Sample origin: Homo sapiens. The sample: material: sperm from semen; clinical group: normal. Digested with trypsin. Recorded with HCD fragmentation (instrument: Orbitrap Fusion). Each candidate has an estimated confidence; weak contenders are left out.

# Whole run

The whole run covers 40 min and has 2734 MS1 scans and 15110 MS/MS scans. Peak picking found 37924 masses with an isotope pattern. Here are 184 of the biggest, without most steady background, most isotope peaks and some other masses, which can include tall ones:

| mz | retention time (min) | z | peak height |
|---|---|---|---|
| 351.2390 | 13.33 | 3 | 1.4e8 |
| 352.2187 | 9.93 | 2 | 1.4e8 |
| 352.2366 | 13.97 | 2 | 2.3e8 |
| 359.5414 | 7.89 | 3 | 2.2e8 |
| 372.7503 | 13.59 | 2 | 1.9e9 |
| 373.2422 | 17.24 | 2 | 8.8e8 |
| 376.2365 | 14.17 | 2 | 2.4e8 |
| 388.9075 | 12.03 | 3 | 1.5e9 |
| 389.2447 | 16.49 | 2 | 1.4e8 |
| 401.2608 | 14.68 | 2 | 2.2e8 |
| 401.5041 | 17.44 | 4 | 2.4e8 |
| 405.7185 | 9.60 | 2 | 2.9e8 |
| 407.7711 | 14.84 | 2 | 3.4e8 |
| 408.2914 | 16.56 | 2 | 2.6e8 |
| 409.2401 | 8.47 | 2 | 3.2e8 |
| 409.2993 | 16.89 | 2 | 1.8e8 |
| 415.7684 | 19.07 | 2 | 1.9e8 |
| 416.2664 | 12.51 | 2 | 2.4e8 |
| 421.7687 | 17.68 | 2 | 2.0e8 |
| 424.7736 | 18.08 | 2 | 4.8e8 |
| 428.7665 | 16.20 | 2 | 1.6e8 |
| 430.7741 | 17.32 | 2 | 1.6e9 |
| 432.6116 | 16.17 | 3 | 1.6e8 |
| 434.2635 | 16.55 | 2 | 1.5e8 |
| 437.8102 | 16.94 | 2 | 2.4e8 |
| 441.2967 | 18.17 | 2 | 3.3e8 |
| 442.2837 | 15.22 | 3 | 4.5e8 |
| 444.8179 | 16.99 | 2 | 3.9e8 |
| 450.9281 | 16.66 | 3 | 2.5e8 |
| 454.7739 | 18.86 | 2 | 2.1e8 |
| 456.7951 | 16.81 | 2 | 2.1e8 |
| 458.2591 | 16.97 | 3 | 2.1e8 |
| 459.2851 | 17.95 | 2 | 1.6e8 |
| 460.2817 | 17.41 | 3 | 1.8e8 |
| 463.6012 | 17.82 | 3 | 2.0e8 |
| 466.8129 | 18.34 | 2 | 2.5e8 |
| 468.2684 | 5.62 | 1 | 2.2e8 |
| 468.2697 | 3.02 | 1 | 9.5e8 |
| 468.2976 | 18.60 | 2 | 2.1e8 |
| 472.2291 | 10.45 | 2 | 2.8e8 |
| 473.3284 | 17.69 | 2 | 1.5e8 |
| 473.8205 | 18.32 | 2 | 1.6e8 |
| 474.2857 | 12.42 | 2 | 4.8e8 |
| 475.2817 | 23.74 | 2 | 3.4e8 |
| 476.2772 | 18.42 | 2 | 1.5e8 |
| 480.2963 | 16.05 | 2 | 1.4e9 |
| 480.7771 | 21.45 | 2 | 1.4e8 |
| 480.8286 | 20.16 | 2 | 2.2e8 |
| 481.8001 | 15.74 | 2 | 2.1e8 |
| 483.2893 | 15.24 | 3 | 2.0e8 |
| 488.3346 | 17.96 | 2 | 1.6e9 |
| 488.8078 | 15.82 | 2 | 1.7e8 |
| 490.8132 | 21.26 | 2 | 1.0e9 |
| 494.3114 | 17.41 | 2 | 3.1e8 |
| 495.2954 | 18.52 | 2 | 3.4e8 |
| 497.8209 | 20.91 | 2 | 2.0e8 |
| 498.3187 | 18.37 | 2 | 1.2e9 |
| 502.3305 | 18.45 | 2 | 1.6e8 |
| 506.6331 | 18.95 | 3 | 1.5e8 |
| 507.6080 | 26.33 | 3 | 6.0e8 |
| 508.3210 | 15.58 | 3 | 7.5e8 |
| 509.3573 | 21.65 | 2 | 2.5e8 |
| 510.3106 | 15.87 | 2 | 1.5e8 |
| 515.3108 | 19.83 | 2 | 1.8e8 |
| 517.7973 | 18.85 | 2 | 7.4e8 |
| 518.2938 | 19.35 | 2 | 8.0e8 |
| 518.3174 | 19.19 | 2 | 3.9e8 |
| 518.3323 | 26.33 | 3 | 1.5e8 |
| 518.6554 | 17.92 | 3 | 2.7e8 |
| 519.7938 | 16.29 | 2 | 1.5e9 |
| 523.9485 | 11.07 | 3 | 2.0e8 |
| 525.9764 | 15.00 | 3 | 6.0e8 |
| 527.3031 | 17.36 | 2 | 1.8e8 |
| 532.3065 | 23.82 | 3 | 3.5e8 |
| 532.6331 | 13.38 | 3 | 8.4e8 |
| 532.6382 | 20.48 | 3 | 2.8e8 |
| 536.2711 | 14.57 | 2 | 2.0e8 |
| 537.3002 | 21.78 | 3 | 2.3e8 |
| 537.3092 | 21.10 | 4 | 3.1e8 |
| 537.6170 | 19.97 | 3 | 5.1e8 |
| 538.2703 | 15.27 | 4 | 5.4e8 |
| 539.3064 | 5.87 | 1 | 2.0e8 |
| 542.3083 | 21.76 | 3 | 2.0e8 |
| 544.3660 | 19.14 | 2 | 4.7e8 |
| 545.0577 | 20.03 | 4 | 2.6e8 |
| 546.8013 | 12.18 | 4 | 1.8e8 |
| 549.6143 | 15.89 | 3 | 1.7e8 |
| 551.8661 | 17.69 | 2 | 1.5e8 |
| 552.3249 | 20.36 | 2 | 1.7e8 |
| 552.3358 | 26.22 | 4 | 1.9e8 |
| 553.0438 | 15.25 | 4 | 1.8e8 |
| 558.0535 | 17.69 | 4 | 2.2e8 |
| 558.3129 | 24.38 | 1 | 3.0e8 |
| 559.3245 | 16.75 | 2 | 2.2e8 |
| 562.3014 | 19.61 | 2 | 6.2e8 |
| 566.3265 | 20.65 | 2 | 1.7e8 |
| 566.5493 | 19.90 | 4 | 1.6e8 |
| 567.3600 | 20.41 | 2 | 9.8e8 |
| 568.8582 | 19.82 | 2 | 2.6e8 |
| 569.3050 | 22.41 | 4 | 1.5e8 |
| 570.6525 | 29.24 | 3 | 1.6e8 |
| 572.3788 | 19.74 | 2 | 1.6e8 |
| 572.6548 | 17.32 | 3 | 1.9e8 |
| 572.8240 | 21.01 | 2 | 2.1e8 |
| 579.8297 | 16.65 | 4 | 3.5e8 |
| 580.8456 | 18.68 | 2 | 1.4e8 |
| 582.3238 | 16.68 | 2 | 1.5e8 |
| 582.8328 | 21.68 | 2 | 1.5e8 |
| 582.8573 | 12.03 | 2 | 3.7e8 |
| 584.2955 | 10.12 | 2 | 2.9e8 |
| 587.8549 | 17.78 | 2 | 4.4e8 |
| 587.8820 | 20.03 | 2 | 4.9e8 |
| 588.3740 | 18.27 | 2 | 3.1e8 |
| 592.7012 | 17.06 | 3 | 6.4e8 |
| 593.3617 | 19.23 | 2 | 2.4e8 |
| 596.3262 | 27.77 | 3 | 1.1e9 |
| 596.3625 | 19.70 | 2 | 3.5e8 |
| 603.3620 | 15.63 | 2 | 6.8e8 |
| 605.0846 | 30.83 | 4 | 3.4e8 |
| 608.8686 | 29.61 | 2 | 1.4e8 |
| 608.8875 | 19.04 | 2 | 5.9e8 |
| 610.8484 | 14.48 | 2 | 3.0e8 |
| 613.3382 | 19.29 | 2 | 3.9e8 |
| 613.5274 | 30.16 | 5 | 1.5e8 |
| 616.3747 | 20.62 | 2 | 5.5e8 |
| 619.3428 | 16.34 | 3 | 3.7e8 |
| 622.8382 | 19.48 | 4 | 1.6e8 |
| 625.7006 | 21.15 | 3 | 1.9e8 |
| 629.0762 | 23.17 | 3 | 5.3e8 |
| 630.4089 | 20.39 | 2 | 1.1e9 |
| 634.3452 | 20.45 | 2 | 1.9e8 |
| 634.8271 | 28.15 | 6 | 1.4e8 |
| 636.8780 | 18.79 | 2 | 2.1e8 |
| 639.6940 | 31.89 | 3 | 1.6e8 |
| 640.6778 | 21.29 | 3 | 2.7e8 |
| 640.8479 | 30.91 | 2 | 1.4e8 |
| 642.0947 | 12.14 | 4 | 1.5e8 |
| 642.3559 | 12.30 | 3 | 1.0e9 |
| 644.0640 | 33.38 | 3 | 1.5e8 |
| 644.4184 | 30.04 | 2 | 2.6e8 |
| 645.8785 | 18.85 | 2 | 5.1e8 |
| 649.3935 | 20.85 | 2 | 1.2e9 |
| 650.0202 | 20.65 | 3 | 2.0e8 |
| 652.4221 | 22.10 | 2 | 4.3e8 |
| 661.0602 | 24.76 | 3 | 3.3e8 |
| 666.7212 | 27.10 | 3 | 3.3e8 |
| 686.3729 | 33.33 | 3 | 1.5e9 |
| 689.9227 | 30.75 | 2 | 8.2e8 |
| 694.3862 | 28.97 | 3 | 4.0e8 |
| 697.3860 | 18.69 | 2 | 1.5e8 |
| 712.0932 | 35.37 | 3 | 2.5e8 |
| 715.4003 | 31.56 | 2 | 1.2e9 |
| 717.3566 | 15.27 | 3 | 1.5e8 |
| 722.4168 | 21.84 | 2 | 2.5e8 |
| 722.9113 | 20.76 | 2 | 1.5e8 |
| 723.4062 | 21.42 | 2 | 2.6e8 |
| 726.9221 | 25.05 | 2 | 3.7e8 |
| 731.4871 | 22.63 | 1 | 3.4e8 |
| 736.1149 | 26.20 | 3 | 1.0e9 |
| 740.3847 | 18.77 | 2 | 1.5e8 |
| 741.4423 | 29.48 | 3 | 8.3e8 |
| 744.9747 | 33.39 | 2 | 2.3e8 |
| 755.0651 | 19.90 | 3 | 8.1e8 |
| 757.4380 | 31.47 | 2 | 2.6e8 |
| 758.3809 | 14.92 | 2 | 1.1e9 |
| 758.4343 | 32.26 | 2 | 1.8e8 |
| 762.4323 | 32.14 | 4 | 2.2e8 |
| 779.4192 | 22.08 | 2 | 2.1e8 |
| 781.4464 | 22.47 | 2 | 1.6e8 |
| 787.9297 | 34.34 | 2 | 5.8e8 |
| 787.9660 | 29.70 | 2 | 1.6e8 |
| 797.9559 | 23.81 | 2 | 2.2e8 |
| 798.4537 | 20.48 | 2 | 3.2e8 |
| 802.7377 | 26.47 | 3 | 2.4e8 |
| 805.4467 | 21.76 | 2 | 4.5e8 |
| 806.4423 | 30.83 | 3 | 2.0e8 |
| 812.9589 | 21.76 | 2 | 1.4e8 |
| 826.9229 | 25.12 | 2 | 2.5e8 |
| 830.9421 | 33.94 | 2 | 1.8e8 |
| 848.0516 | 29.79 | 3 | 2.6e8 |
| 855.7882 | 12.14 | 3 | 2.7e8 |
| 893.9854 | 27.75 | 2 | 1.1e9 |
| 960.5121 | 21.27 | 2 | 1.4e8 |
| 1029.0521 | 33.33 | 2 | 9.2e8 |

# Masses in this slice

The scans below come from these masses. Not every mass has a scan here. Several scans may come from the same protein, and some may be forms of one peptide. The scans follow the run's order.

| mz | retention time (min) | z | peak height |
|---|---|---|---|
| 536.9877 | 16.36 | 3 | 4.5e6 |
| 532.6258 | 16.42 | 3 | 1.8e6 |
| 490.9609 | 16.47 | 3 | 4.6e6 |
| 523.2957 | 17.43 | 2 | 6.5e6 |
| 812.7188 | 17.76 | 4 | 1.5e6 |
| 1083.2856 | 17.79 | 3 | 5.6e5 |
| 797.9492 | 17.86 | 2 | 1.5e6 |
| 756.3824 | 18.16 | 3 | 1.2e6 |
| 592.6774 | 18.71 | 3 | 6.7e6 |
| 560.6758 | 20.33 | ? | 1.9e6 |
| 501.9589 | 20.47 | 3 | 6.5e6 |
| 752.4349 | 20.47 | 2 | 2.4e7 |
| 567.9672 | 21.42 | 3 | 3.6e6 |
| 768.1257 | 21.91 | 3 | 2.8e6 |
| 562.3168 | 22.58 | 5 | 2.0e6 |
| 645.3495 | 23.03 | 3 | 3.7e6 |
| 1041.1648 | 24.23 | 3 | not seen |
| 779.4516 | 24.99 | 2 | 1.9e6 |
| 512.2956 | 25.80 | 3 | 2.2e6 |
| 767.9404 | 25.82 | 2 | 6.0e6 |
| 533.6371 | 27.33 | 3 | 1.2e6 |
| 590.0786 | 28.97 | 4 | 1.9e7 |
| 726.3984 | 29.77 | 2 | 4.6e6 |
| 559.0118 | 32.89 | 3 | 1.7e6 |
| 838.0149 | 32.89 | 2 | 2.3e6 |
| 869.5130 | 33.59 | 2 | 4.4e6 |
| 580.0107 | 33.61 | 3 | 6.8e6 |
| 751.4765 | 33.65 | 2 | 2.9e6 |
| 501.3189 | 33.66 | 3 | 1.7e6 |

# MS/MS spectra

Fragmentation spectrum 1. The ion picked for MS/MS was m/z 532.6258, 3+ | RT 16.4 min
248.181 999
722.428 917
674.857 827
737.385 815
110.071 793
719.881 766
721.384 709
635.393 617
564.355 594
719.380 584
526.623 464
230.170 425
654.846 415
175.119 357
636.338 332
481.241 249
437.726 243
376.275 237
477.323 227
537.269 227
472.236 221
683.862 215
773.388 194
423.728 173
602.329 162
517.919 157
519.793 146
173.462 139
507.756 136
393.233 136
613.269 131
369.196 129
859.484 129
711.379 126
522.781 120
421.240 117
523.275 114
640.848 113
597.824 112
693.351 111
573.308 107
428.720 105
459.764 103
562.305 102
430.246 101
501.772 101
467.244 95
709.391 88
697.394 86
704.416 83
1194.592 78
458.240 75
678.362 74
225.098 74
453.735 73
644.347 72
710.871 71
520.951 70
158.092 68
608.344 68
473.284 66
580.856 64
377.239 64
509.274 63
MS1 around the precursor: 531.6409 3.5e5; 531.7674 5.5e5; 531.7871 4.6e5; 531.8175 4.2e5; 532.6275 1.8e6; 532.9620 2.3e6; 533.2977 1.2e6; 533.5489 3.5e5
What each peak is: 376.275 = y1, 477.323 = y2, 564.355 = y3, 635.393 = y4, 722.428 = y5, 859.484 = y6, 430.246 = y6++, 377.239 = b1, 537.269 = b2, 636.338 = b3, 737.385 = b4, 437.726 = b5++, 481.241 = b6++, 704.416 = y5-H2O, 421.240 = y6-H2O++, 719.380 = b4-H2O, 428.720 = b5-H2O++, 472.236 = b6-H2O++, 507.756 = b7-H2O++, 509.274 = a2, 608.344 = a3, 709.391 = a4, 526.623 = prec-H2O+++, 225.098 = int HS, 110.071 = immonium H, 230.170 = intact tag
Shortlist:
- (tmt)-FC(cam)VTHSASTK(tmt), probability 0.99
From: Regulator of G-protein signaling 22 (RGS22, Q8NE09)

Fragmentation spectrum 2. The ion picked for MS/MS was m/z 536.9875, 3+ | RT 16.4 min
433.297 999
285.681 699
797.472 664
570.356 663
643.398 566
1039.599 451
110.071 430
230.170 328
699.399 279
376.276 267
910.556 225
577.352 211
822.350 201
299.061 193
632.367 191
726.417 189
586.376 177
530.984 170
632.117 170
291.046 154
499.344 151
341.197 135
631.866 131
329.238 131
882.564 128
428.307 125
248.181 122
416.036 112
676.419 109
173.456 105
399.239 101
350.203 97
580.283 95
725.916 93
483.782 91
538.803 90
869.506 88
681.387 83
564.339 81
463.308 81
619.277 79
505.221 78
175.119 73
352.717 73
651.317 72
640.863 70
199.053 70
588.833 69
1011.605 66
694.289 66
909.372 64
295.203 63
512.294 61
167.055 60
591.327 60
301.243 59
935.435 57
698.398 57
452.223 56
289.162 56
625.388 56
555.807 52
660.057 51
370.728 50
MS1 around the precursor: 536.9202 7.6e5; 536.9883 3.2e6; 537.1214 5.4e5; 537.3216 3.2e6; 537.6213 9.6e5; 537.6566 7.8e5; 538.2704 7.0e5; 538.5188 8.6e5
What each peak is: 376.276 = y1, 433.297 = y2, 570.356 = y3, 285.681 = y3++, 699.399 = y4, 350.203 = y4++, 869.506 = y6, 483.782 = y7++, 512.294 = y8++, 555.807 = y9++, 591.327 = y10++, 640.863 = y11++, 329.238 = b1, 428.307 = b2, 499.344 = b3, 586.376 = b4, 643.398 = b5, 797.472 = b7, 910.556 = b8, 1039.599 = b9, 588.833 = b10++, 681.387 = y4-H2O, 341.197 = y4-H2O++, 625.388 = b5-H2O, 301.243 = a1, 882.564 = a8, 1011.605 = a9, 530.984 = prec-H2O+++, 110.071 = immonium H, 230.170 = intact tag
Shortlist:
- (tmt)-VVASGPGLEHGK(tmt), probability 0.99
From: Filamin-B (FLNB, O75369)

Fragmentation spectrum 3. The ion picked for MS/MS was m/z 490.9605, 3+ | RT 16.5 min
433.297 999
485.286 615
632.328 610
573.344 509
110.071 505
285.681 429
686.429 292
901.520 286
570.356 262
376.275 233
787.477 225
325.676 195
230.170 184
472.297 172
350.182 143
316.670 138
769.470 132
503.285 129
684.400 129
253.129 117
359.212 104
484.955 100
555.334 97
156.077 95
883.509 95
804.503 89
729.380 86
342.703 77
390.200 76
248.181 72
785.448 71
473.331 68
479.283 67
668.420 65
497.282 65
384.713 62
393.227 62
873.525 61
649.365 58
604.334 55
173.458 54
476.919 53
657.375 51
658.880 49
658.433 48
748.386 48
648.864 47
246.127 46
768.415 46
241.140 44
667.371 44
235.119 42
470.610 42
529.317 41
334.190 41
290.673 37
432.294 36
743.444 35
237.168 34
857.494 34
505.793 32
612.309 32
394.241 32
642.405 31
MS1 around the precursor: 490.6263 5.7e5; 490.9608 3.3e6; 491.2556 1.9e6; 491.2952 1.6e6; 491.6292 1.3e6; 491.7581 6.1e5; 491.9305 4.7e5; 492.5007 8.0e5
What each peak is: 376.275 = y1, 433.297 = y2, 570.356 = y3, 285.681 = y3++, 684.400 = y4, 342.703 = y4++, 785.448 = y5, 393.227 = y5++, 359.212 = b1, 472.297 = b2, 573.344 = b3, 686.429 = b4, 787.477 = b5, 901.520 = b6, 667.371 = y4-NH3, 334.190 = y4-NH3++, 768.415 = y5-NH3, 384.713 = y5-NH3++, 555.334 = b3-H2O, 668.420 = b4-H2O, 769.470 = b5-H2O, 883.509 = b6-H2O, 658.433 = a4, 873.525 = a6, 484.955 = prec-H2O+++, 485.286 = prec-NH3+++, 110.071 = immonium H, 230.170 = intact tag
Shortlist:
- (tmt)-EITITNHGK(tmt), probability 0.99
From: Cilia- and flagella-associated protein 47 (CFAP47, Q6ZTR5)

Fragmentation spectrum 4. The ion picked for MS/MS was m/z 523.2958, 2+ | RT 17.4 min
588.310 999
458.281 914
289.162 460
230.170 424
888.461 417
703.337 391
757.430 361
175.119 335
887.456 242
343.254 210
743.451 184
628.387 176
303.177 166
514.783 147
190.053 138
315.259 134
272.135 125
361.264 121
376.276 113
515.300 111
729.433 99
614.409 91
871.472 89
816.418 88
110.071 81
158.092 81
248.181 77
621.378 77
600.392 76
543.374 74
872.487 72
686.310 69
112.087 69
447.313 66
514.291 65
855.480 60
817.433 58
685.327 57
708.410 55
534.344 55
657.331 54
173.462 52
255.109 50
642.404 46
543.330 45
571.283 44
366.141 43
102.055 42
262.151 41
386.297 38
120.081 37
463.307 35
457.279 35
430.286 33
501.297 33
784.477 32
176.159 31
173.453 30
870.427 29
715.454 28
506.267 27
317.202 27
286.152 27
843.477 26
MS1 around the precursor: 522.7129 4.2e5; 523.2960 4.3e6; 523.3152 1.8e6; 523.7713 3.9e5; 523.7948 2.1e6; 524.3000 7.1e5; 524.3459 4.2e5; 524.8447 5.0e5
What each peak is: 175.119 = y1, 289.162 = y2, 588.310 = y5, 703.337 = y6, 343.254 = b1, 458.281 = b2, 515.300 = b3, 628.387 = b4, 757.430 = b5, 871.472 = b6, 158.092 = y1-NH3, 272.135 = y2-NH3, 571.283 = y5-NH3, 685.327 = y6-H2O, 686.310 = y6-NH3, 315.259 = a1, 430.286 = a2, 600.392 = a4, 729.433 = a5, 843.477 = a6, 514.291 = prec-H2O++, 514.783 = prec-NH3++, 102.055 = immonium E, 112.087 = immonium R-NH3, 230.170 = intact tag
Shortlist:
- (tmt)-LN(deam)GLENR, probability 0.99
From: Filamin-B (FLNB, O75369)

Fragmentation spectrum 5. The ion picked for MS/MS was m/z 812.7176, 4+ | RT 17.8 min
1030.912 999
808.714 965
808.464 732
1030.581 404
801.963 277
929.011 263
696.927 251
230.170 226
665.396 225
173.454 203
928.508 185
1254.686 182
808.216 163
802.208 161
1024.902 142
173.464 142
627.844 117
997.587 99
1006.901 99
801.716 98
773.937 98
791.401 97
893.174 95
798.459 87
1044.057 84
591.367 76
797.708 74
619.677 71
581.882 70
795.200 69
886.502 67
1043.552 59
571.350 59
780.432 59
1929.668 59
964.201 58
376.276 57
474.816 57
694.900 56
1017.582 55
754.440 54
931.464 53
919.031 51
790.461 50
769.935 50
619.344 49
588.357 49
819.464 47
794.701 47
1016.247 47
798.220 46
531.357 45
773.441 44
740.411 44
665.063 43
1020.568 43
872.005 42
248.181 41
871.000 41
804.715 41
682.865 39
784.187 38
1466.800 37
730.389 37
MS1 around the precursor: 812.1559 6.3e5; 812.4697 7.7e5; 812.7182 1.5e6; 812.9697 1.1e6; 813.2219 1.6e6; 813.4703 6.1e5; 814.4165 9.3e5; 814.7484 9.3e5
What each peak is: 376.276 = y1, 591.367 = y3, 474.816 = y4++, 531.357 = y5++, 581.882 = y6++, 696.927 = y8++, 754.440 = y9++, 997.587 = y11++, 665.396 = y11+++, 893.174 = y17+++, 571.350 = b3, 1254.686 = b9, 627.844 = b9++, 871.000 = b11++, 928.508 = b12++, 619.344 = b12+++, 1043.552 = b14++, 886.502 = b17+++, 808.216 = prec-H2O++++, 808.464 = prec-NH3++++, 230.170 = intact tag, 619.677 = b12+++ iso1, 808.714 = prec-NH3++++ iso1, 929.011 = b12++ iso1, 1044.057 = b14++ iso1
Shortlist:
- (tmt)-QGRPVVIC(cam)DK(tmt)EDTETIK(tmt)NTK(tmt), probability 0.99
From: Glutamine--fructose-6-phosphate aminotransferase [isomerizing] 1 (GFPT1, Q06210)

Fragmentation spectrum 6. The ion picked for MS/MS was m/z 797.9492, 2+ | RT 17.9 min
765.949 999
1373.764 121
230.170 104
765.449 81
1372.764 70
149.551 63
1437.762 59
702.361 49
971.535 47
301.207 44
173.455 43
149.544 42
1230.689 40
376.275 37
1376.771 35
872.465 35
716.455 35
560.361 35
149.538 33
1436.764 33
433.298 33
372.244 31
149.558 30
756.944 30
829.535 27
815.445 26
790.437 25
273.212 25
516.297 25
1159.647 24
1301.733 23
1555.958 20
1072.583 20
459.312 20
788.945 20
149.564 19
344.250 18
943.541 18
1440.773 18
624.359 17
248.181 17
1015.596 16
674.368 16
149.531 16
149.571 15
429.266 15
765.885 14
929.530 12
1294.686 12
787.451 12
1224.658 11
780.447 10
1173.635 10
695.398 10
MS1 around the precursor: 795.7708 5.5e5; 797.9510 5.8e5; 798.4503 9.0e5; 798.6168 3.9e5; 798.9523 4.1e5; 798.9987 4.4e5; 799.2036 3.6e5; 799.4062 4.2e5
What each peak is: 376.275 = y1, 624.359 = y3, 780.447 = y5, 1294.686 = y11, 301.207 = b1, 372.244 = b2, 429.266 = b3, 516.297 = b4, 702.361 = b6, 815.445 = b7, 872.465 = b8, 971.535 = b9, 1072.583 = b10, 459.312 = y2-CH4SO, 560.361 = y3-CH4SO, 829.535 = y6-CH4SO, 1015.596 = y8-CH4SO, 1159.647 = y10-CH4SO, 1230.689 = y11-CH4SO, 273.212 = a1, 344.250 = a2, 674.368 = a6, 787.451 = a7, 943.541 = a9, 765.949 = prec-CH4SO++, 788.945 = prec-H2O++, 230.170 = intact tag
Shortlist:
- (tmt)-AAGSGELGVTM(ox)K(tmt), probability 0.99
From: Filamin-B (FLNB, O75369)

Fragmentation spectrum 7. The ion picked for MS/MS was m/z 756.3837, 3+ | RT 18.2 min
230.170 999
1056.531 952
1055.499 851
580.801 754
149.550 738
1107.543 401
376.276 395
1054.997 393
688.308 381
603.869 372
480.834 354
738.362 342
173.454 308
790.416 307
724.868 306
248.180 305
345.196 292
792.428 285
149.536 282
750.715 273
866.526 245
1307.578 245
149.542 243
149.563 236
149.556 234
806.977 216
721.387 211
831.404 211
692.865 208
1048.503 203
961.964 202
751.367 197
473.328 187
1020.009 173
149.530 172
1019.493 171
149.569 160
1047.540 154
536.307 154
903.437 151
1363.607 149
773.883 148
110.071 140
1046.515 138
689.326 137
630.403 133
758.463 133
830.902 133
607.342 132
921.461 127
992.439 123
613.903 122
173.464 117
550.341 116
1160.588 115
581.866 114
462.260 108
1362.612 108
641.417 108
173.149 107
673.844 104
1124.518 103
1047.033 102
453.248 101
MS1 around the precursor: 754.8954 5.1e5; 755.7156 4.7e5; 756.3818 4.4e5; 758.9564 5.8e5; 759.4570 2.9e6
What each peak is: 376.276 = y1, 536.307 = y2, 607.342 = y3, 721.387 = y4, 792.428 = y5, 921.461 = y6, 1107.543 = y7, 790.416 = y9++, 961.964 = y13++, 345.196 = b1, 688.308 = b5, 1160.588 = b7, 580.801 = b7++, 673.844 = b8++, 738.362 = b9++, 773.883 = b10++, 830.902 = b11++, 750.715 = prec-NH3+++, 230.170 = intact tag, 831.404 = b11++ iso1
Shortlist:
- (tmt)-DGGNDK(tmt)DWEANAC(cam)K(tmt), probability 0.99
From: Glutamine--fructose-6-phosphate aminotransferase [isomerizing] 1 (GFPT1, Q06210)

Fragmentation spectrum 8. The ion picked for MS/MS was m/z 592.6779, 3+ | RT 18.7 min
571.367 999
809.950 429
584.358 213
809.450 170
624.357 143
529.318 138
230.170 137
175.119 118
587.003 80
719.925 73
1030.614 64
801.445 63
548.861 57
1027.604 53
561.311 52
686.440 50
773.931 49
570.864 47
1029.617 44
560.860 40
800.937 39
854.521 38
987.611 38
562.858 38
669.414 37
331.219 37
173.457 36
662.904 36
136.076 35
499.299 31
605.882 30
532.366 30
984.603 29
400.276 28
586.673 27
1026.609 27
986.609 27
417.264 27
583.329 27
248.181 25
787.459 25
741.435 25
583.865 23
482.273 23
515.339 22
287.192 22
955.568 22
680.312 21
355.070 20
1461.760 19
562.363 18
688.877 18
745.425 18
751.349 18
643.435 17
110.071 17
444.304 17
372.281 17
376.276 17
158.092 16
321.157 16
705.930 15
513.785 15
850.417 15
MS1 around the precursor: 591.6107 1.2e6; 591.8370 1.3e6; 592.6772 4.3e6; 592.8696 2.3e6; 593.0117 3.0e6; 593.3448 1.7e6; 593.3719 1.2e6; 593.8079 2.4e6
What each peak is: 175.119 = y1, 680.312 = y5, 624.357 = y8++, 688.877 = y9++, 745.425 = y10++, 287.192 = b1, 400.276 = b2, 529.318 = b3, 548.861 = b6++, 605.882 = b7++, 662.904 = b8++, 719.925 = b9++, 158.092 = y1-NH3, 321.157 = y2-NH3, 372.281 = a2, 586.673 = prec-H2O+++, 587.003 = prec-NH3+++, 136.076 = immonium Y, 230.170 = intact tag
Shortlist:
- (tmt)-GLEPLK(tmt)NNNYR, probability 0.99
From: Glutamate--cysteine ligase catalytic subunit (GCLC, P48506)

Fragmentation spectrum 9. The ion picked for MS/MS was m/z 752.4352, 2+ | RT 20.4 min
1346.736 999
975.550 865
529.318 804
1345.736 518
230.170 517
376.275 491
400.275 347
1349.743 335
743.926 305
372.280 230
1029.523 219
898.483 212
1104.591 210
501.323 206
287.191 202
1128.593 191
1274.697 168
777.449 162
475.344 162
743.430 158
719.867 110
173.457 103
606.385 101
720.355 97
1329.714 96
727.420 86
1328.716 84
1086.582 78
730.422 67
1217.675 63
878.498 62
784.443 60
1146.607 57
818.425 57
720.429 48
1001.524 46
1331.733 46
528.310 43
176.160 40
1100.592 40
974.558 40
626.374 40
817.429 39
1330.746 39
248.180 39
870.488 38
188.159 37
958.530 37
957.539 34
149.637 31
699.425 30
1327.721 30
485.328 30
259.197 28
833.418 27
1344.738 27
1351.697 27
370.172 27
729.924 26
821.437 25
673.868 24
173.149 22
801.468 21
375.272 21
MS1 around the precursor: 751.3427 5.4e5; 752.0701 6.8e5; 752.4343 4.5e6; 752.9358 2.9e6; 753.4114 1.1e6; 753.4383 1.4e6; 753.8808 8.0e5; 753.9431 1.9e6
What each peak is: 376.275 = y1, 475.344 = y2, 606.385 = y3, 720.429 = y4, 777.449 = y5, 878.498 = y6, 975.550 = y7, 1104.591 = y8, 1217.675 = y9, 287.191 = b1, 400.275 = b2, 529.318 = b3, 626.374 = b4, 727.420 = b5, 784.443 = b6, 898.483 = b7, 1029.523 = b8, 1128.593 = b9, 957.539 = y7-H2O, 958.530 = y7-NH3, 1086.582 = y8-H2O, 259.197 = a1, 372.280 = a2, 501.323 = a3, 699.425 = a5, 870.488 = a7, 1001.524 = a8, 1100.592 = a9, 743.430 = prec-H2O++, 743.926 = prec-NH3++, 370.172 = int PTGN, 230.170 = intact tag
Shortlist:
- (tmt)-GIEPTGNMVK(tmt), probability 0.99
From: Filamin-B (FLNB, O75369) (or a close relative)

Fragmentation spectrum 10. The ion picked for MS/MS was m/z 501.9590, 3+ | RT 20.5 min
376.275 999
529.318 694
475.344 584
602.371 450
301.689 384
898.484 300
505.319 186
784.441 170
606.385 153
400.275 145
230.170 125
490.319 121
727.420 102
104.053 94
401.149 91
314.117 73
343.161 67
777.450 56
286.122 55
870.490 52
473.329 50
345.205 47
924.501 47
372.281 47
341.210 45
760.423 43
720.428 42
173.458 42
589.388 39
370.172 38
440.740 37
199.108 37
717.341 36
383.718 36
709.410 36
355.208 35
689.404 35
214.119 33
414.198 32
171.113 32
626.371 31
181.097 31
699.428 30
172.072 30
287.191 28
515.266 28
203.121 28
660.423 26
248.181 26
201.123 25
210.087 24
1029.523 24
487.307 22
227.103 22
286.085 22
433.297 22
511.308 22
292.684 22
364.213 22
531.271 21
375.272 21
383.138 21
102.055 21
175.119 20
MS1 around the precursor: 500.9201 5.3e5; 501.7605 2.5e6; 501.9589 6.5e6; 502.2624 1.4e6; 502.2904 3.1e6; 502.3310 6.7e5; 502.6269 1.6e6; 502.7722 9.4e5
Same neutral mass as scan 9, in a different charge state and at about the same time. Recurring here: that scan's b6, b7, b8, y1, y2, y3, y4 and y5.
What each peak is: 376.275 = y1, 475.344 = y2, 606.385 = y3, 720.428 = y4, 777.450 = y5, 287.191 = b1, 400.275 = b2, 529.318 = b3, 626.371 = b4, 727.420 = b5, 784.441 = b6, 898.484 = b7, 1029.523 = b8, 760.423 = y5-NH3, 511.308 = b3-H2O, 709.410 = b5-H2O, 372.281 = a2, 699.428 = a5, 870.490 = a7, 171.113 = int PT-CO, 172.072 = int GN, 181.097 = int PT-H2O, 199.108 = int PT, 227.103 = int EP, 370.172 = int PTGN, 102.055 = immonium E, 104.053 = immonium M, 230.170 = intact tag
Shortlist:
- (tmt)-GIEPTGNMVK(tmt), probability 0.99
From: Filamin-B (FLNB, O75369) (or a close relative)

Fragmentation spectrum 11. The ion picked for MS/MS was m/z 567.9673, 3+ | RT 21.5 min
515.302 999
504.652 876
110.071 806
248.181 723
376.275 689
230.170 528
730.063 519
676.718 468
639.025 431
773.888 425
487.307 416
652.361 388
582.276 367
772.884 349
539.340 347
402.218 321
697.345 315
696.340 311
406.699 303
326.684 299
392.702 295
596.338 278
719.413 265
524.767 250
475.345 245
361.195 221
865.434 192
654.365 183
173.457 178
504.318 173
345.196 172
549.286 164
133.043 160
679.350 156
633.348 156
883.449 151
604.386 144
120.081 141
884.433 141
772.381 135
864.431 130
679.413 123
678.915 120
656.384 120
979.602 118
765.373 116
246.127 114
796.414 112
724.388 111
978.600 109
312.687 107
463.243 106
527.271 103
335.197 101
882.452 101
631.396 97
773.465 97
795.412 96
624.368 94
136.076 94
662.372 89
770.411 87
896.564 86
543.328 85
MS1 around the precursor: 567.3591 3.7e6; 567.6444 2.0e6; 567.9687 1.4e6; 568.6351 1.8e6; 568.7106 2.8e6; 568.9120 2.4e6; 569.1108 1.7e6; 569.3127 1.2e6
What each peak is: 376.275 = y1, 539.340 = y2, 654.365 = y3, 679.350 = y9++, 345.196 = b1, 402.218 = b2, 549.286 = b3, 662.372 = b4, 524.767 = b7++, 582.276 = b8++, 120.081 = immonium F, 136.076 = immonium Y, 230.170 = intact tag
Shortlist:
- (tmt)-DGFLRDDDYK(tmt), probability 0.99
From: Cilia- and flagella-associated protein 47 (CFAP47, Q6ZTR5)
Another precursor seems to contribute: (tmt)-YSTDVSVDEVK(tmt) (3+, m/z 567.31): 475.345 = y2, 604.386 = y3, 696.340 = b4, 719.413 = y4, 795.412 = b5

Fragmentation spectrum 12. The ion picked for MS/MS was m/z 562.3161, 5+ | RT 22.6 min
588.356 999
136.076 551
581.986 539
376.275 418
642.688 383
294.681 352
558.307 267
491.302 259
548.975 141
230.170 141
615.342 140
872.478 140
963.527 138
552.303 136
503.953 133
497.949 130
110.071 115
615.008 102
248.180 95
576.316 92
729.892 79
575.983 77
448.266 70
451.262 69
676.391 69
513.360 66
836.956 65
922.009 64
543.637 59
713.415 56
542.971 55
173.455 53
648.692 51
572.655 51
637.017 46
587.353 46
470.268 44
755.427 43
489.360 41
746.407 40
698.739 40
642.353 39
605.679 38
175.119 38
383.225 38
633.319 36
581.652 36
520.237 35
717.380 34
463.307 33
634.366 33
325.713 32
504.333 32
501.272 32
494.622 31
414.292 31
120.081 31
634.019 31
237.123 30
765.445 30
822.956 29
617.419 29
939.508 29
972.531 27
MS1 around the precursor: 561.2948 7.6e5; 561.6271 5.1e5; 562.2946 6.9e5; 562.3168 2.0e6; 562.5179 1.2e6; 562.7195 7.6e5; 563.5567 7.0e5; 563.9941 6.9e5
What each peak is: 376.275 = y1, 491.302 = y2, 588.356 = y3, 294.681 = y3++, 414.292 = b2, 513.360 = b3, 325.713 = b4++, 765.445 = b5, 383.225 = b5++, 676.391 = b8++, 451.262 = b8+++, 470.268 = b9+++, 755.427 = b10++, 503.953 = b10+++, 836.956 = b11++, 558.307 = b11+++, 872.478 = b12++, 581.986 = b12+++, 922.009 = b13++, 615.008 = b13+++, 972.531 = b14++, 648.692 = b14+++, 963.527 = b14-H2O++, 110.071 = immonium H, 136.076 = immonium Y, 230.170 = intact tag, 615.342 = b13+++ iso1
Shortlist:
- (tmt)-AIVHDNK(tmt)DGTYAVTYIPDK(tmt), probability 0.99
From: Filamin-B (FLNB, O75369)

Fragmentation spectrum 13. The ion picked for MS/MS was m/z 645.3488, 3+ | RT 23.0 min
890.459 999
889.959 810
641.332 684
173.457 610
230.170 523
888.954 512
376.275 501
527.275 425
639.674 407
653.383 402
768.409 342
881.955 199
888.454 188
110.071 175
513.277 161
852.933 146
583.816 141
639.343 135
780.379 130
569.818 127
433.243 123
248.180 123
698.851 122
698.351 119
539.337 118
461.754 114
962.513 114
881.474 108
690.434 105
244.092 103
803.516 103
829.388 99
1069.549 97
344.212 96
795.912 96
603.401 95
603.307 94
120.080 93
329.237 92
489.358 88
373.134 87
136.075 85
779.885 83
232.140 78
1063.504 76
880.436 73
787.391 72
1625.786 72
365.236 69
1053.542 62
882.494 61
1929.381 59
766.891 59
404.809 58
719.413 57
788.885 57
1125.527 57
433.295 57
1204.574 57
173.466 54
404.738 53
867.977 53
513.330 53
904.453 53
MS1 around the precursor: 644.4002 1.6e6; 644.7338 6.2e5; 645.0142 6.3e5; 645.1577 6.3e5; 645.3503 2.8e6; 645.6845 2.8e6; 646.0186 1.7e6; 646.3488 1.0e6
What each peak is: none made
Shortlist: no reliable match

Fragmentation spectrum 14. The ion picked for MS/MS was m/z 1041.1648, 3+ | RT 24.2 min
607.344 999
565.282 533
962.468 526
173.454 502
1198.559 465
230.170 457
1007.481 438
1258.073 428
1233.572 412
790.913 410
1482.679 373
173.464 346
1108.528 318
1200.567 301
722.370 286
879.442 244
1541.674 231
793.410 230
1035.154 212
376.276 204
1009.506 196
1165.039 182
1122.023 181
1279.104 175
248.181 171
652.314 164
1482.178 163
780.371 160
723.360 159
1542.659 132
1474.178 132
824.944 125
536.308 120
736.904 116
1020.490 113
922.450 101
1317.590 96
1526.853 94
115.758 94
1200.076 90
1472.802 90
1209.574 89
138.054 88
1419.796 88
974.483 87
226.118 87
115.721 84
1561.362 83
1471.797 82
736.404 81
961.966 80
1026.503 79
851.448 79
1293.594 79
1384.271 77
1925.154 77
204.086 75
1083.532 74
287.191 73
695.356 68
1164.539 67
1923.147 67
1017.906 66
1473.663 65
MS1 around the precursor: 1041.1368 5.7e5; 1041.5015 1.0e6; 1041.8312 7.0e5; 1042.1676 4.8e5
Relative to scan 7, the neutral mass is about 854.34 Da heavier. Shared peaks include scan 7's y1, y2 and y3. Shifted by that mass, divided by the ion's charge: that scan's b11++ to 1258.073 (b20++ here).
What each peak is: 376.276 = y1, 536.308 = y2, 607.344 = y3, 722.370 = y4, 793.410 = y5, 922.450 = y6, 1108.528 = y7, 790.913 = y9++, 962.468 = y13++, 1122.023 = y16++, 1200.076 = y18++, 1279.104 = y20++, 287.191 = b1, 565.282 = b3, 652.314 = b4, 780.371 = b6, 879.442 = b7, 1083.532 = b9, 1198.559 = b10, 1541.674 = b14, 1007.481 = b16++, 1165.039 = b18++, 1200.567 = b19++, 1258.073 = b20++, 1293.594 = b21++, 851.448 = a7, 1035.154 = prec-H2O+++, 230.170 = intact tag
Shortlist:
- (tmt)-GYDSAGVGFDGGNDK(tmt)DWEAN(deam)AC(cam)K(tmt), probability 0.99
From: Glutamine--fructose-6-phosphate aminotransferase [isomerizing] 1 (GFPT1, Q06210)

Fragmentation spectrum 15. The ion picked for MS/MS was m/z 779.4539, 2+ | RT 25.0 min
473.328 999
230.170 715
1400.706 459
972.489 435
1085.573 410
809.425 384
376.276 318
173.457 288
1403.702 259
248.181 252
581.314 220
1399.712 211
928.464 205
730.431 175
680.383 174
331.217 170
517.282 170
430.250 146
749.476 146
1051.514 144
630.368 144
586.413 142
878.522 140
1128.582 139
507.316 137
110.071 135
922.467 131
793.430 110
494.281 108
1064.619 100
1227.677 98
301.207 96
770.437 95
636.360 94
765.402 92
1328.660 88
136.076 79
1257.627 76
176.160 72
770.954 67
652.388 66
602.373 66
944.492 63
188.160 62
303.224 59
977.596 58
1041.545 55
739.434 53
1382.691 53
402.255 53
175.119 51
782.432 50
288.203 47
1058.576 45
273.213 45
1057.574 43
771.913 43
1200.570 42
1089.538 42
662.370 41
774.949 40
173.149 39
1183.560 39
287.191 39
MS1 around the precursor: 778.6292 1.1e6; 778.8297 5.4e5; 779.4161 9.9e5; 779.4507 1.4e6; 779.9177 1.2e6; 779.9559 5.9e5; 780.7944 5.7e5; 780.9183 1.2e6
What each peak is: 376.276 = y1, 473.328 = y2, 586.413 = y3, 749.476 = y4, 878.522 = y5, 977.596 = y6, 1064.619 = y7, 1227.677 = y8, 331.217 = b1, 494.281 = b2, 581.314 = b3, 680.383 = b4, 809.425 = b5, 972.489 = b6, 1085.573 = b7, 662.370 = b4-H2O, 303.224 = a1, 652.388 = a4, 944.492 = a6, 1057.574 = a7, 136.076 = immonium Y, 230.170 = intact tag, 1058.576 = a7 iso1
Shortlist:
- (tmt)-TYSVEYLPK(tmt), probability 0.99
From: Filamin-B (FLNB, O75369)
Another precursor seems to contribute: (tmt)-AESIYEEMK(tmt) (2+, m/z 779.42): 430.250 = b2, 507.316 = y2, 517.282 = b3, 630.368 = b4, 636.360 = y3, 765.402 = y4, 793.430 = b5, 922.467 = b6, 928.464 = y5, 1041.545 = y6, 1051.514 = b7, 1128.582 = y7, 1257.627 = y8

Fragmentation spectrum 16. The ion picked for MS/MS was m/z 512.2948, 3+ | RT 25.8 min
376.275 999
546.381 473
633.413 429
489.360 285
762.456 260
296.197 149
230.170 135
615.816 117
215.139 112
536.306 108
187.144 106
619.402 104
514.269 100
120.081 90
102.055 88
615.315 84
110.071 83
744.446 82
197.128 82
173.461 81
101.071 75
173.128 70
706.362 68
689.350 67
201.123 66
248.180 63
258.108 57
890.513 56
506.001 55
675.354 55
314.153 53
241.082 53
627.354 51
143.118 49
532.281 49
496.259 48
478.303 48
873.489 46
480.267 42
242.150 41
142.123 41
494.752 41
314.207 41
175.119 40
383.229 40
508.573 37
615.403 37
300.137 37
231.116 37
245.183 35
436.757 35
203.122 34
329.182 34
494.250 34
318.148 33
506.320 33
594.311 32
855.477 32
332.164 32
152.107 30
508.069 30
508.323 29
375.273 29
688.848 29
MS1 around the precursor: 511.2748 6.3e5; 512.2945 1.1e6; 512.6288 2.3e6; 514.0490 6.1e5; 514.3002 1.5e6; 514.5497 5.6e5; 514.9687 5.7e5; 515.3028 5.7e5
What each peak is: 376.275 = y1, 489.360 = y2, 245.183 = y2++, 546.381 = y3, 633.413 = y4, 762.456 = y5, 890.513 = y6, 215.139 = b2, 314.207 = b3, 532.281 = b5, 615.403 = y4-H2O, 744.446 = y5-H2O, 873.489 = y6-NH3, 436.757 = y6-H2O++, 197.128 = b2-H2O, 296.197 = b3-H2O, 514.269 = b5-H2O, 627.354 = b6-H2O, 187.144 = a2, 173.128 = int TV-CO, 201.123 = int TV, 203.122 = int VM-CO, 231.116 = int VM, 242.150 = int LQ, 258.108 = int QE, 300.137 = int VMS-H2O, 314.153 = int TVM-H2O, 318.148 = int VMS, 329.182 = int SLQ, 332.164 = int TVM, 101.071 = immonium Q, 102.055 = immonium E, 230.170 = intact tag
Shortlist:
- LTVMSLQESGLK(tmt), probability 0.99
From: Filamin-B (FLNB, O75369)

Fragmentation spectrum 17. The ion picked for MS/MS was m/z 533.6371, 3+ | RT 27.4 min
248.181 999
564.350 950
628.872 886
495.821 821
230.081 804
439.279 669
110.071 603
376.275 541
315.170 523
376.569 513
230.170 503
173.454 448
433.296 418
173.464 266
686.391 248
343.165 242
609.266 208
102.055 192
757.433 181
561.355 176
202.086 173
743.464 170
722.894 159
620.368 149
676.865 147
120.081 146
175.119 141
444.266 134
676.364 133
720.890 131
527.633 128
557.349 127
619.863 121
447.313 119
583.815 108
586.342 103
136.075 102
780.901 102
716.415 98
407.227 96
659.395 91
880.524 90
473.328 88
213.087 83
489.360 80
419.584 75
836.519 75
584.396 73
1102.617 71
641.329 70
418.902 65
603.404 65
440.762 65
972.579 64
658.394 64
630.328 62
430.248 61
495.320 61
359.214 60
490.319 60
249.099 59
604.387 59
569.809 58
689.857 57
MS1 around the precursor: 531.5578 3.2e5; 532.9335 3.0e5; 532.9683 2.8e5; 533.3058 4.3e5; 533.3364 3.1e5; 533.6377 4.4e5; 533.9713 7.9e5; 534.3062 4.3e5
What each peak is: none made
Shortlist: unidentified

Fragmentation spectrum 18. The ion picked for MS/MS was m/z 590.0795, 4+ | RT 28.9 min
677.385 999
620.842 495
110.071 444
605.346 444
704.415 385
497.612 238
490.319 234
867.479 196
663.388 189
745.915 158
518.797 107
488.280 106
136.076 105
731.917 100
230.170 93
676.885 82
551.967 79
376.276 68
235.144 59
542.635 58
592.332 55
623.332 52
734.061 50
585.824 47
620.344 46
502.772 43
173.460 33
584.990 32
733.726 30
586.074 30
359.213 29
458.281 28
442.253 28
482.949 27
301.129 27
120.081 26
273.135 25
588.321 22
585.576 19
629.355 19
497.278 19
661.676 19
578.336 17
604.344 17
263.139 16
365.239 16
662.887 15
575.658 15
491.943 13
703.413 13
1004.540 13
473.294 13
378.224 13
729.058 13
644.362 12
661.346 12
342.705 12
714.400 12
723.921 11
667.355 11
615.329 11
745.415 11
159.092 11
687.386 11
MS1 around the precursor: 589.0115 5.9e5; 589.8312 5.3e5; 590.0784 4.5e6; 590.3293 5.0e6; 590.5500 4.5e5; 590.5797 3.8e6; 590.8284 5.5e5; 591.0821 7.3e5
What each peak is: none made
Shortlist: no peptide assigned

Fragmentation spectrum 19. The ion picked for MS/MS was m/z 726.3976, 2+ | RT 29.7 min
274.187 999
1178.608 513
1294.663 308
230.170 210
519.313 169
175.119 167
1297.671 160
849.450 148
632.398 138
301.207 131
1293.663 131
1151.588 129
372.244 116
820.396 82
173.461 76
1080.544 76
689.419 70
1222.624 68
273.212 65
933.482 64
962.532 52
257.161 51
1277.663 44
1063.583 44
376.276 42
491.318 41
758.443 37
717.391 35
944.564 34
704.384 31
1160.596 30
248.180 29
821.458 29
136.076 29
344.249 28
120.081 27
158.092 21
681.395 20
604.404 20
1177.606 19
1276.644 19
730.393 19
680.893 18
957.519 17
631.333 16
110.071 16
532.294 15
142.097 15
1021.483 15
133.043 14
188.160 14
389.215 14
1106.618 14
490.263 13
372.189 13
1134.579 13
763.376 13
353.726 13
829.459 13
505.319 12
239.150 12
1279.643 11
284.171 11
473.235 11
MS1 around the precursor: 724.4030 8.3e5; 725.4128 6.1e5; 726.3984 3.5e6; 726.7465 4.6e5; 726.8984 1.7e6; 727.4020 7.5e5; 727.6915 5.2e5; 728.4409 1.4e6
What each peak is: 175.119 = y1, 274.187 = y2, 389.215 = y3, 490.263 = y4, 763.376 = y6, 820.396 = y7, 933.482 = y8, 1080.544 = y9, 1151.588 = y10, 301.207 = b1, 372.244 = b2, 519.313 = b3, 632.398 = b4, 689.419 = b5, 849.450 = b6, 962.532 = b7, 1063.583 = b8, 1178.608 = b9, 158.092 = y1-NH3, 257.161 = y2-NH3, 372.189 = y3-NH3, 473.235 = y4-NH3, 1160.596 = b9-H2O, 273.212 = a1, 344.249 = a2, 491.318 = a3, 604.404 = a4, 821.458 = a6, 717.391 = prec-H2O++, 120.081 = immonium F, 133.043 = immonium C(cam), 230.170 = intact tag
Shortlist:
- (tmt)-AAFLGC(cam)LTDVR, probability 0.99
From: Vacuolar protein sorting-associated protein 51 homolog (VPS51, Q9UID3)

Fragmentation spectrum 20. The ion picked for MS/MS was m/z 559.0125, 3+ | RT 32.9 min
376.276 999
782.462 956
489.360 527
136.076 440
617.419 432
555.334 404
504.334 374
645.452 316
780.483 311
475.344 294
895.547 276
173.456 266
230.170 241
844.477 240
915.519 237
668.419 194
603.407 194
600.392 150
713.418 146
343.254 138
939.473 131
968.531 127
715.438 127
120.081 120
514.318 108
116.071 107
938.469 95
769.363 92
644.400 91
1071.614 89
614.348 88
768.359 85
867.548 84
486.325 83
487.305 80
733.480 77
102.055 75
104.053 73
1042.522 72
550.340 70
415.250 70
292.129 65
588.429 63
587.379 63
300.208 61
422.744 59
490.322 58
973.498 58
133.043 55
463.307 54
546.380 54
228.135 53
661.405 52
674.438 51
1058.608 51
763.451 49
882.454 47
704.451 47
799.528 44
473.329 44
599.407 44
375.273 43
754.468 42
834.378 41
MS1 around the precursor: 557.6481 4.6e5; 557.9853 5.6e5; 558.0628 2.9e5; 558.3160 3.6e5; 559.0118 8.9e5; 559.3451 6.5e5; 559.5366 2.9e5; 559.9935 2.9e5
What each peak is: 376.276 = y1, 489.360 = y2, 617.419 = y3, 780.483 = y4, 343.254 = b1, 555.334 = b3, 668.419 = b4, 782.462 = b5, 895.547 = b6, 1058.608 = b7, 599.407 = y3-H2O, 600.392 = y3-NH3, 763.451 = y4-NH3, 754.468 = a5, 867.548 = a6, 228.135 = int IN, 292.129 = int YQ, 136.076 = immonium Y, 230.170 = intact tag
Shortlist:
- (tmt)-LPDINIYQLK(tmt), probability 0.99
From: Histone-lysine N-methyltransferase SMYD3 (SMYD3, Q9H7B4)

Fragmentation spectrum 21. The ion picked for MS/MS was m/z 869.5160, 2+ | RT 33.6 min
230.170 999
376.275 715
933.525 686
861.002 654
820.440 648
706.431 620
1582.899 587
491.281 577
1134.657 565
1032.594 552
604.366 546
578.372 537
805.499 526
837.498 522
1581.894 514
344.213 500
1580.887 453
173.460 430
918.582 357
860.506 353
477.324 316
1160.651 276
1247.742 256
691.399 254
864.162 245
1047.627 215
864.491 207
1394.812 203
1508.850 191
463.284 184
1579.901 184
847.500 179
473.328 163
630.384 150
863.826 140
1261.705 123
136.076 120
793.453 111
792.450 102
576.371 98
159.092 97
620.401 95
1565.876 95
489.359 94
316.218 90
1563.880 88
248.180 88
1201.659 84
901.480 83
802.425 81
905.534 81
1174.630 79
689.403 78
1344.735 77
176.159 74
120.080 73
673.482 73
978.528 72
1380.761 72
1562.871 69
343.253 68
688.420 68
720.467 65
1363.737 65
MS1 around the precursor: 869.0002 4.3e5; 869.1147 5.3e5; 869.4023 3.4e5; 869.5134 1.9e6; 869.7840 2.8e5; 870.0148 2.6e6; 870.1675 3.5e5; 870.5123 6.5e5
What each peak is: 376.275 = y1, 477.324 = y2, 578.372 = y3, 706.431 = y4, 805.499 = y5, 918.582 = y6, 1047.627 = y7, 1134.657 = y8, 1247.742 = y9, 1394.812 = y10, 344.213 = b1, 491.281 = b2, 604.366 = b3, 691.399 = b4, 820.440 = b5, 933.525 = b6, 1032.594 = b7, 1160.651 = b8, 1261.705 = b9, 688.420 = y4-H2O, 689.403 = y4-NH3, 802.425 = b5-H2O, 1344.735 = b10-H2O, 316.218 = a1, 463.284 = a2, 576.371 = a3, 792.450 = a5, 905.534 = a6, 860.506 = prec-H2O++, 861.002 = prec-NH3++, 120.080 = immonium F, 230.170 = intact tag
Shortlist:
- (tmt)-NFLSELVQTTK(tmt), probability 0.99
From: Regulator of G-protein signaling 22 (RGS22, Q8NE09)

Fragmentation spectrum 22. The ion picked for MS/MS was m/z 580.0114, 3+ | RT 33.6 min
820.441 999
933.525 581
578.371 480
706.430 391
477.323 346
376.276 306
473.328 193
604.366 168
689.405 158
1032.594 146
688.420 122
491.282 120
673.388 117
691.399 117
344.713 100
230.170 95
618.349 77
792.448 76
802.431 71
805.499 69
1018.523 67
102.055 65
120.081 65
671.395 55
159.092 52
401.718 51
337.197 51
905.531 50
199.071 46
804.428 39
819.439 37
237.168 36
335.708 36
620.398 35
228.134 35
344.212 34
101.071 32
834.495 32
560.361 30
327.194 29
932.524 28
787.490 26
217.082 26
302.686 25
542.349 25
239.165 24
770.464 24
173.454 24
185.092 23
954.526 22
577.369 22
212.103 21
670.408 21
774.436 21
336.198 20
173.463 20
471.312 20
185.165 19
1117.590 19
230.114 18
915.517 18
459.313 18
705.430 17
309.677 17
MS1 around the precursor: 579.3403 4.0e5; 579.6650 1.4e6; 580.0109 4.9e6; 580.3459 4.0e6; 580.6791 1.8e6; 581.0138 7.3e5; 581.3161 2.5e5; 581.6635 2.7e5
The same neutral mass as scan 21, at another charge and at about the same time. Shared peaks include scan 21's b5, b6, b7, y1, y2, y3, y4 and y5.
What each peak is: 376.276 = y1, 477.323 = y2, 239.165 = y2++, 578.371 = y3, 706.430 = y4, 805.499 = y5, 344.212 = b1, 491.282 = b2, 604.366 = b3, 691.399 = b4, 820.441 = b5, 933.525 = b6, 1032.594 = b7, 459.313 = y2-H2O, 560.361 = y3-H2O, 688.420 = y4-H2O, 689.405 = y4-NH3, 344.713 = y4-H2O++, 787.490 = y5-H2O, 673.388 = b4-H2O, 802.431 = b5-H2O, 915.517 = b6-H2O, 792.448 = a5, 905.531 = a6, 199.071 = int SE-H2O, 212.103 = int QT-H2O, 217.082 = int SE, 228.134 = int VQ, 230.114 = int QT, 101.071 = immonium Q, 102.055 = immonium E, 120.081 = immonium F, 230.170 = intact tag
Shortlist:
- (tmt)-NFLSELVQTTK(tmt), probability 0.99
From: Regulator of G-protein signaling 22 (RGS22, Q8NE09)

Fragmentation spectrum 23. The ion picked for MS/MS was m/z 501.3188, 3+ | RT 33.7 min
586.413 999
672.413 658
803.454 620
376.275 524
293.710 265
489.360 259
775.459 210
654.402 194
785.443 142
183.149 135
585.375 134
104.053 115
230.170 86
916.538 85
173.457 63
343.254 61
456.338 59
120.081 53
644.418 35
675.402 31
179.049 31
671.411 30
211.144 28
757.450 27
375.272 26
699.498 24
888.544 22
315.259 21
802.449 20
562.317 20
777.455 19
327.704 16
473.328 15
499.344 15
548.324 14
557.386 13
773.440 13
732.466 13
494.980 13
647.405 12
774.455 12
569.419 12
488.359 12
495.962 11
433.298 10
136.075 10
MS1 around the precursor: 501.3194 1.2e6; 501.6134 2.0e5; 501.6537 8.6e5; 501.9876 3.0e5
What each peak is: 376.275 = y1, 489.360 = y2, 586.413 = y3, 293.710 = y3++, 699.498 = y4, 343.254 = b1, 456.338 = b2, 585.375 = b3, 672.413 = b4, 803.454 = b5, 916.538 = b6, 654.402 = b4-H2O, 785.443 = b5-H2O, 315.259 = a1, 557.386 = a3, 644.418 = a4, 775.459 = a5, 888.544 = a6, 183.149 = int IP-CO, 211.144 = int IP, 104.053 = immonium M, 230.170 = intact tag
Shortlist:
- (tmt)-LLESMIPIK(tmt), probability 0.99
From: Protein YIPF3 (YIPF3, Q9GZM5)

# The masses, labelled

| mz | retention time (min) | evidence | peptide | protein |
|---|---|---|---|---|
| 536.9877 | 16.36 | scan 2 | (tmt)-VVASGPGLEHGK(tmt) | FLNB |
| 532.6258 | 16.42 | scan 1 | (tmt)-FC(cam)VTHSASTK(tmt) | RGS22 |
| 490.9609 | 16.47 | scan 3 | (tmt)-EITITNHGK(tmt) | CFAP47 |
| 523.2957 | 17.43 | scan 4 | (tmt)-LN(deam)GLENR | FLNB |
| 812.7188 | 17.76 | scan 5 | (tmt)-QGRPVVIC(cam)DK(tmt)EDTETIK(tmt)NTK(tmt) | GFPT1 |
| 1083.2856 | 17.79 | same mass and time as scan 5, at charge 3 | (tmt)-QGRPVVIC(cam)DK(tmt)EDTETIK(tmt)NTK(tmt) | GFPT1 |
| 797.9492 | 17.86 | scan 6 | (tmt)-AAGSGELGVTM(ox)K(tmt) | FLNB |
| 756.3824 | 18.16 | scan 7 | (tmt)-DGGNDK(tmt)DWEANAC(cam)K(tmt) | GFPT1 |
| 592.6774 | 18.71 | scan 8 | (tmt)-GLEPLK(tmt)NNNYR | GCLC |
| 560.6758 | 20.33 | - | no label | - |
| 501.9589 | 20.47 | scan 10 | (tmt)-GIEPTGNMVK(tmt) | FLNB (or a close relative) |
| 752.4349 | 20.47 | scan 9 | (tmt)-GIEPTGNMVK(tmt) | FLNB (or a close relative) |
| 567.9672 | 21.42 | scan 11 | (tmt)-DGFLRDDDYK(tmt) | CFAP47 |
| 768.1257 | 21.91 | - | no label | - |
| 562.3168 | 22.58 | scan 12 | (tmt)-AIVHDNK(tmt)DGTYAVTYIPDK(tmt) | FLNB |
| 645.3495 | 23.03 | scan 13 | no label | - |
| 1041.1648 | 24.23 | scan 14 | (tmt)-GYDSAGVGFDGGNDK(tmt)DWEAN(deam)AC(cam)K(tmt) | GFPT1 |
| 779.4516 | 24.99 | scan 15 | (tmt)-TYSVEYLPK(tmt) | FLNB |
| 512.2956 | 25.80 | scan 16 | LTVMSLQESGLK(tmt) | FLNB |
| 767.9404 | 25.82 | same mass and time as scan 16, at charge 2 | LTVMSLQESGLK(tmt) | FLNB |
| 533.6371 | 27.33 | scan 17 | no label | - |
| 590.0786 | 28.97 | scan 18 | no label | - |
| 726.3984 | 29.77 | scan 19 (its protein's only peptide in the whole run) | (tmt)-AAFLGC(cam)LTDVR | VPS51 (rests on one peptide) |
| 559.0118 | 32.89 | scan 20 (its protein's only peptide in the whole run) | (tmt)-LPDINIYQLK(tmt) | SMYD3 (rests on one peptide) |
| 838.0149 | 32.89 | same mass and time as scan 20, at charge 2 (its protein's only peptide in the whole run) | (tmt)-LPDINIYQLK(tmt) | SMYD3 (rests on one peptide) |
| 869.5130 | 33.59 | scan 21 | (tmt)-NFLSELVQTTK(tmt) | RGS22 |
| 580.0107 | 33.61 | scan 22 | (tmt)-NFLSELVQTTK(tmt) | RGS22 |
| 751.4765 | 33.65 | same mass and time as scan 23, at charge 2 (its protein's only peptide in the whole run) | (tmt)-LLESMIPIK(tmt) | YIPF3 (rests on one peptide) |
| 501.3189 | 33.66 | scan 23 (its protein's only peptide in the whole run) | (tmt)-LLESMIPIK(tmt) | YIPF3 (rests on one peptide) |

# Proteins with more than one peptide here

- Scans 1, 21 and 22: 2 peptides of Regulator of G-protein signaling 22 (RGS22, Q8NE09). These scans cover residues 364-374 and 509-518 of its 1264 residues.
- Scans 2, 4, 6, 9, 10, 12, 15 and 16: 7 peptides of Filamin-B (FLNB, O75369). These scans cover residues 263-272, 314-322, 481-492, 949-955, 1136-1147, 1566-1584 and 2290-2301 of its 2602 residues. 1 of the peptides could also come from a close relative.
- Scans 3 and 11: 2 peptides of Cilia- and flagella-associated protein 47 (CFAP47, Q6ZTR5). These scans cover residues 162-170 and 379-388 of its 3187 residues.
- Scans 5, 7 and 14: 3 peptides of Glutamine--fructose-6-phosphate aminotransferase [isomerizing] 1 (GFPT1, Q06210). These scans cover residues 34-56 and 631-650 of its 699 residues.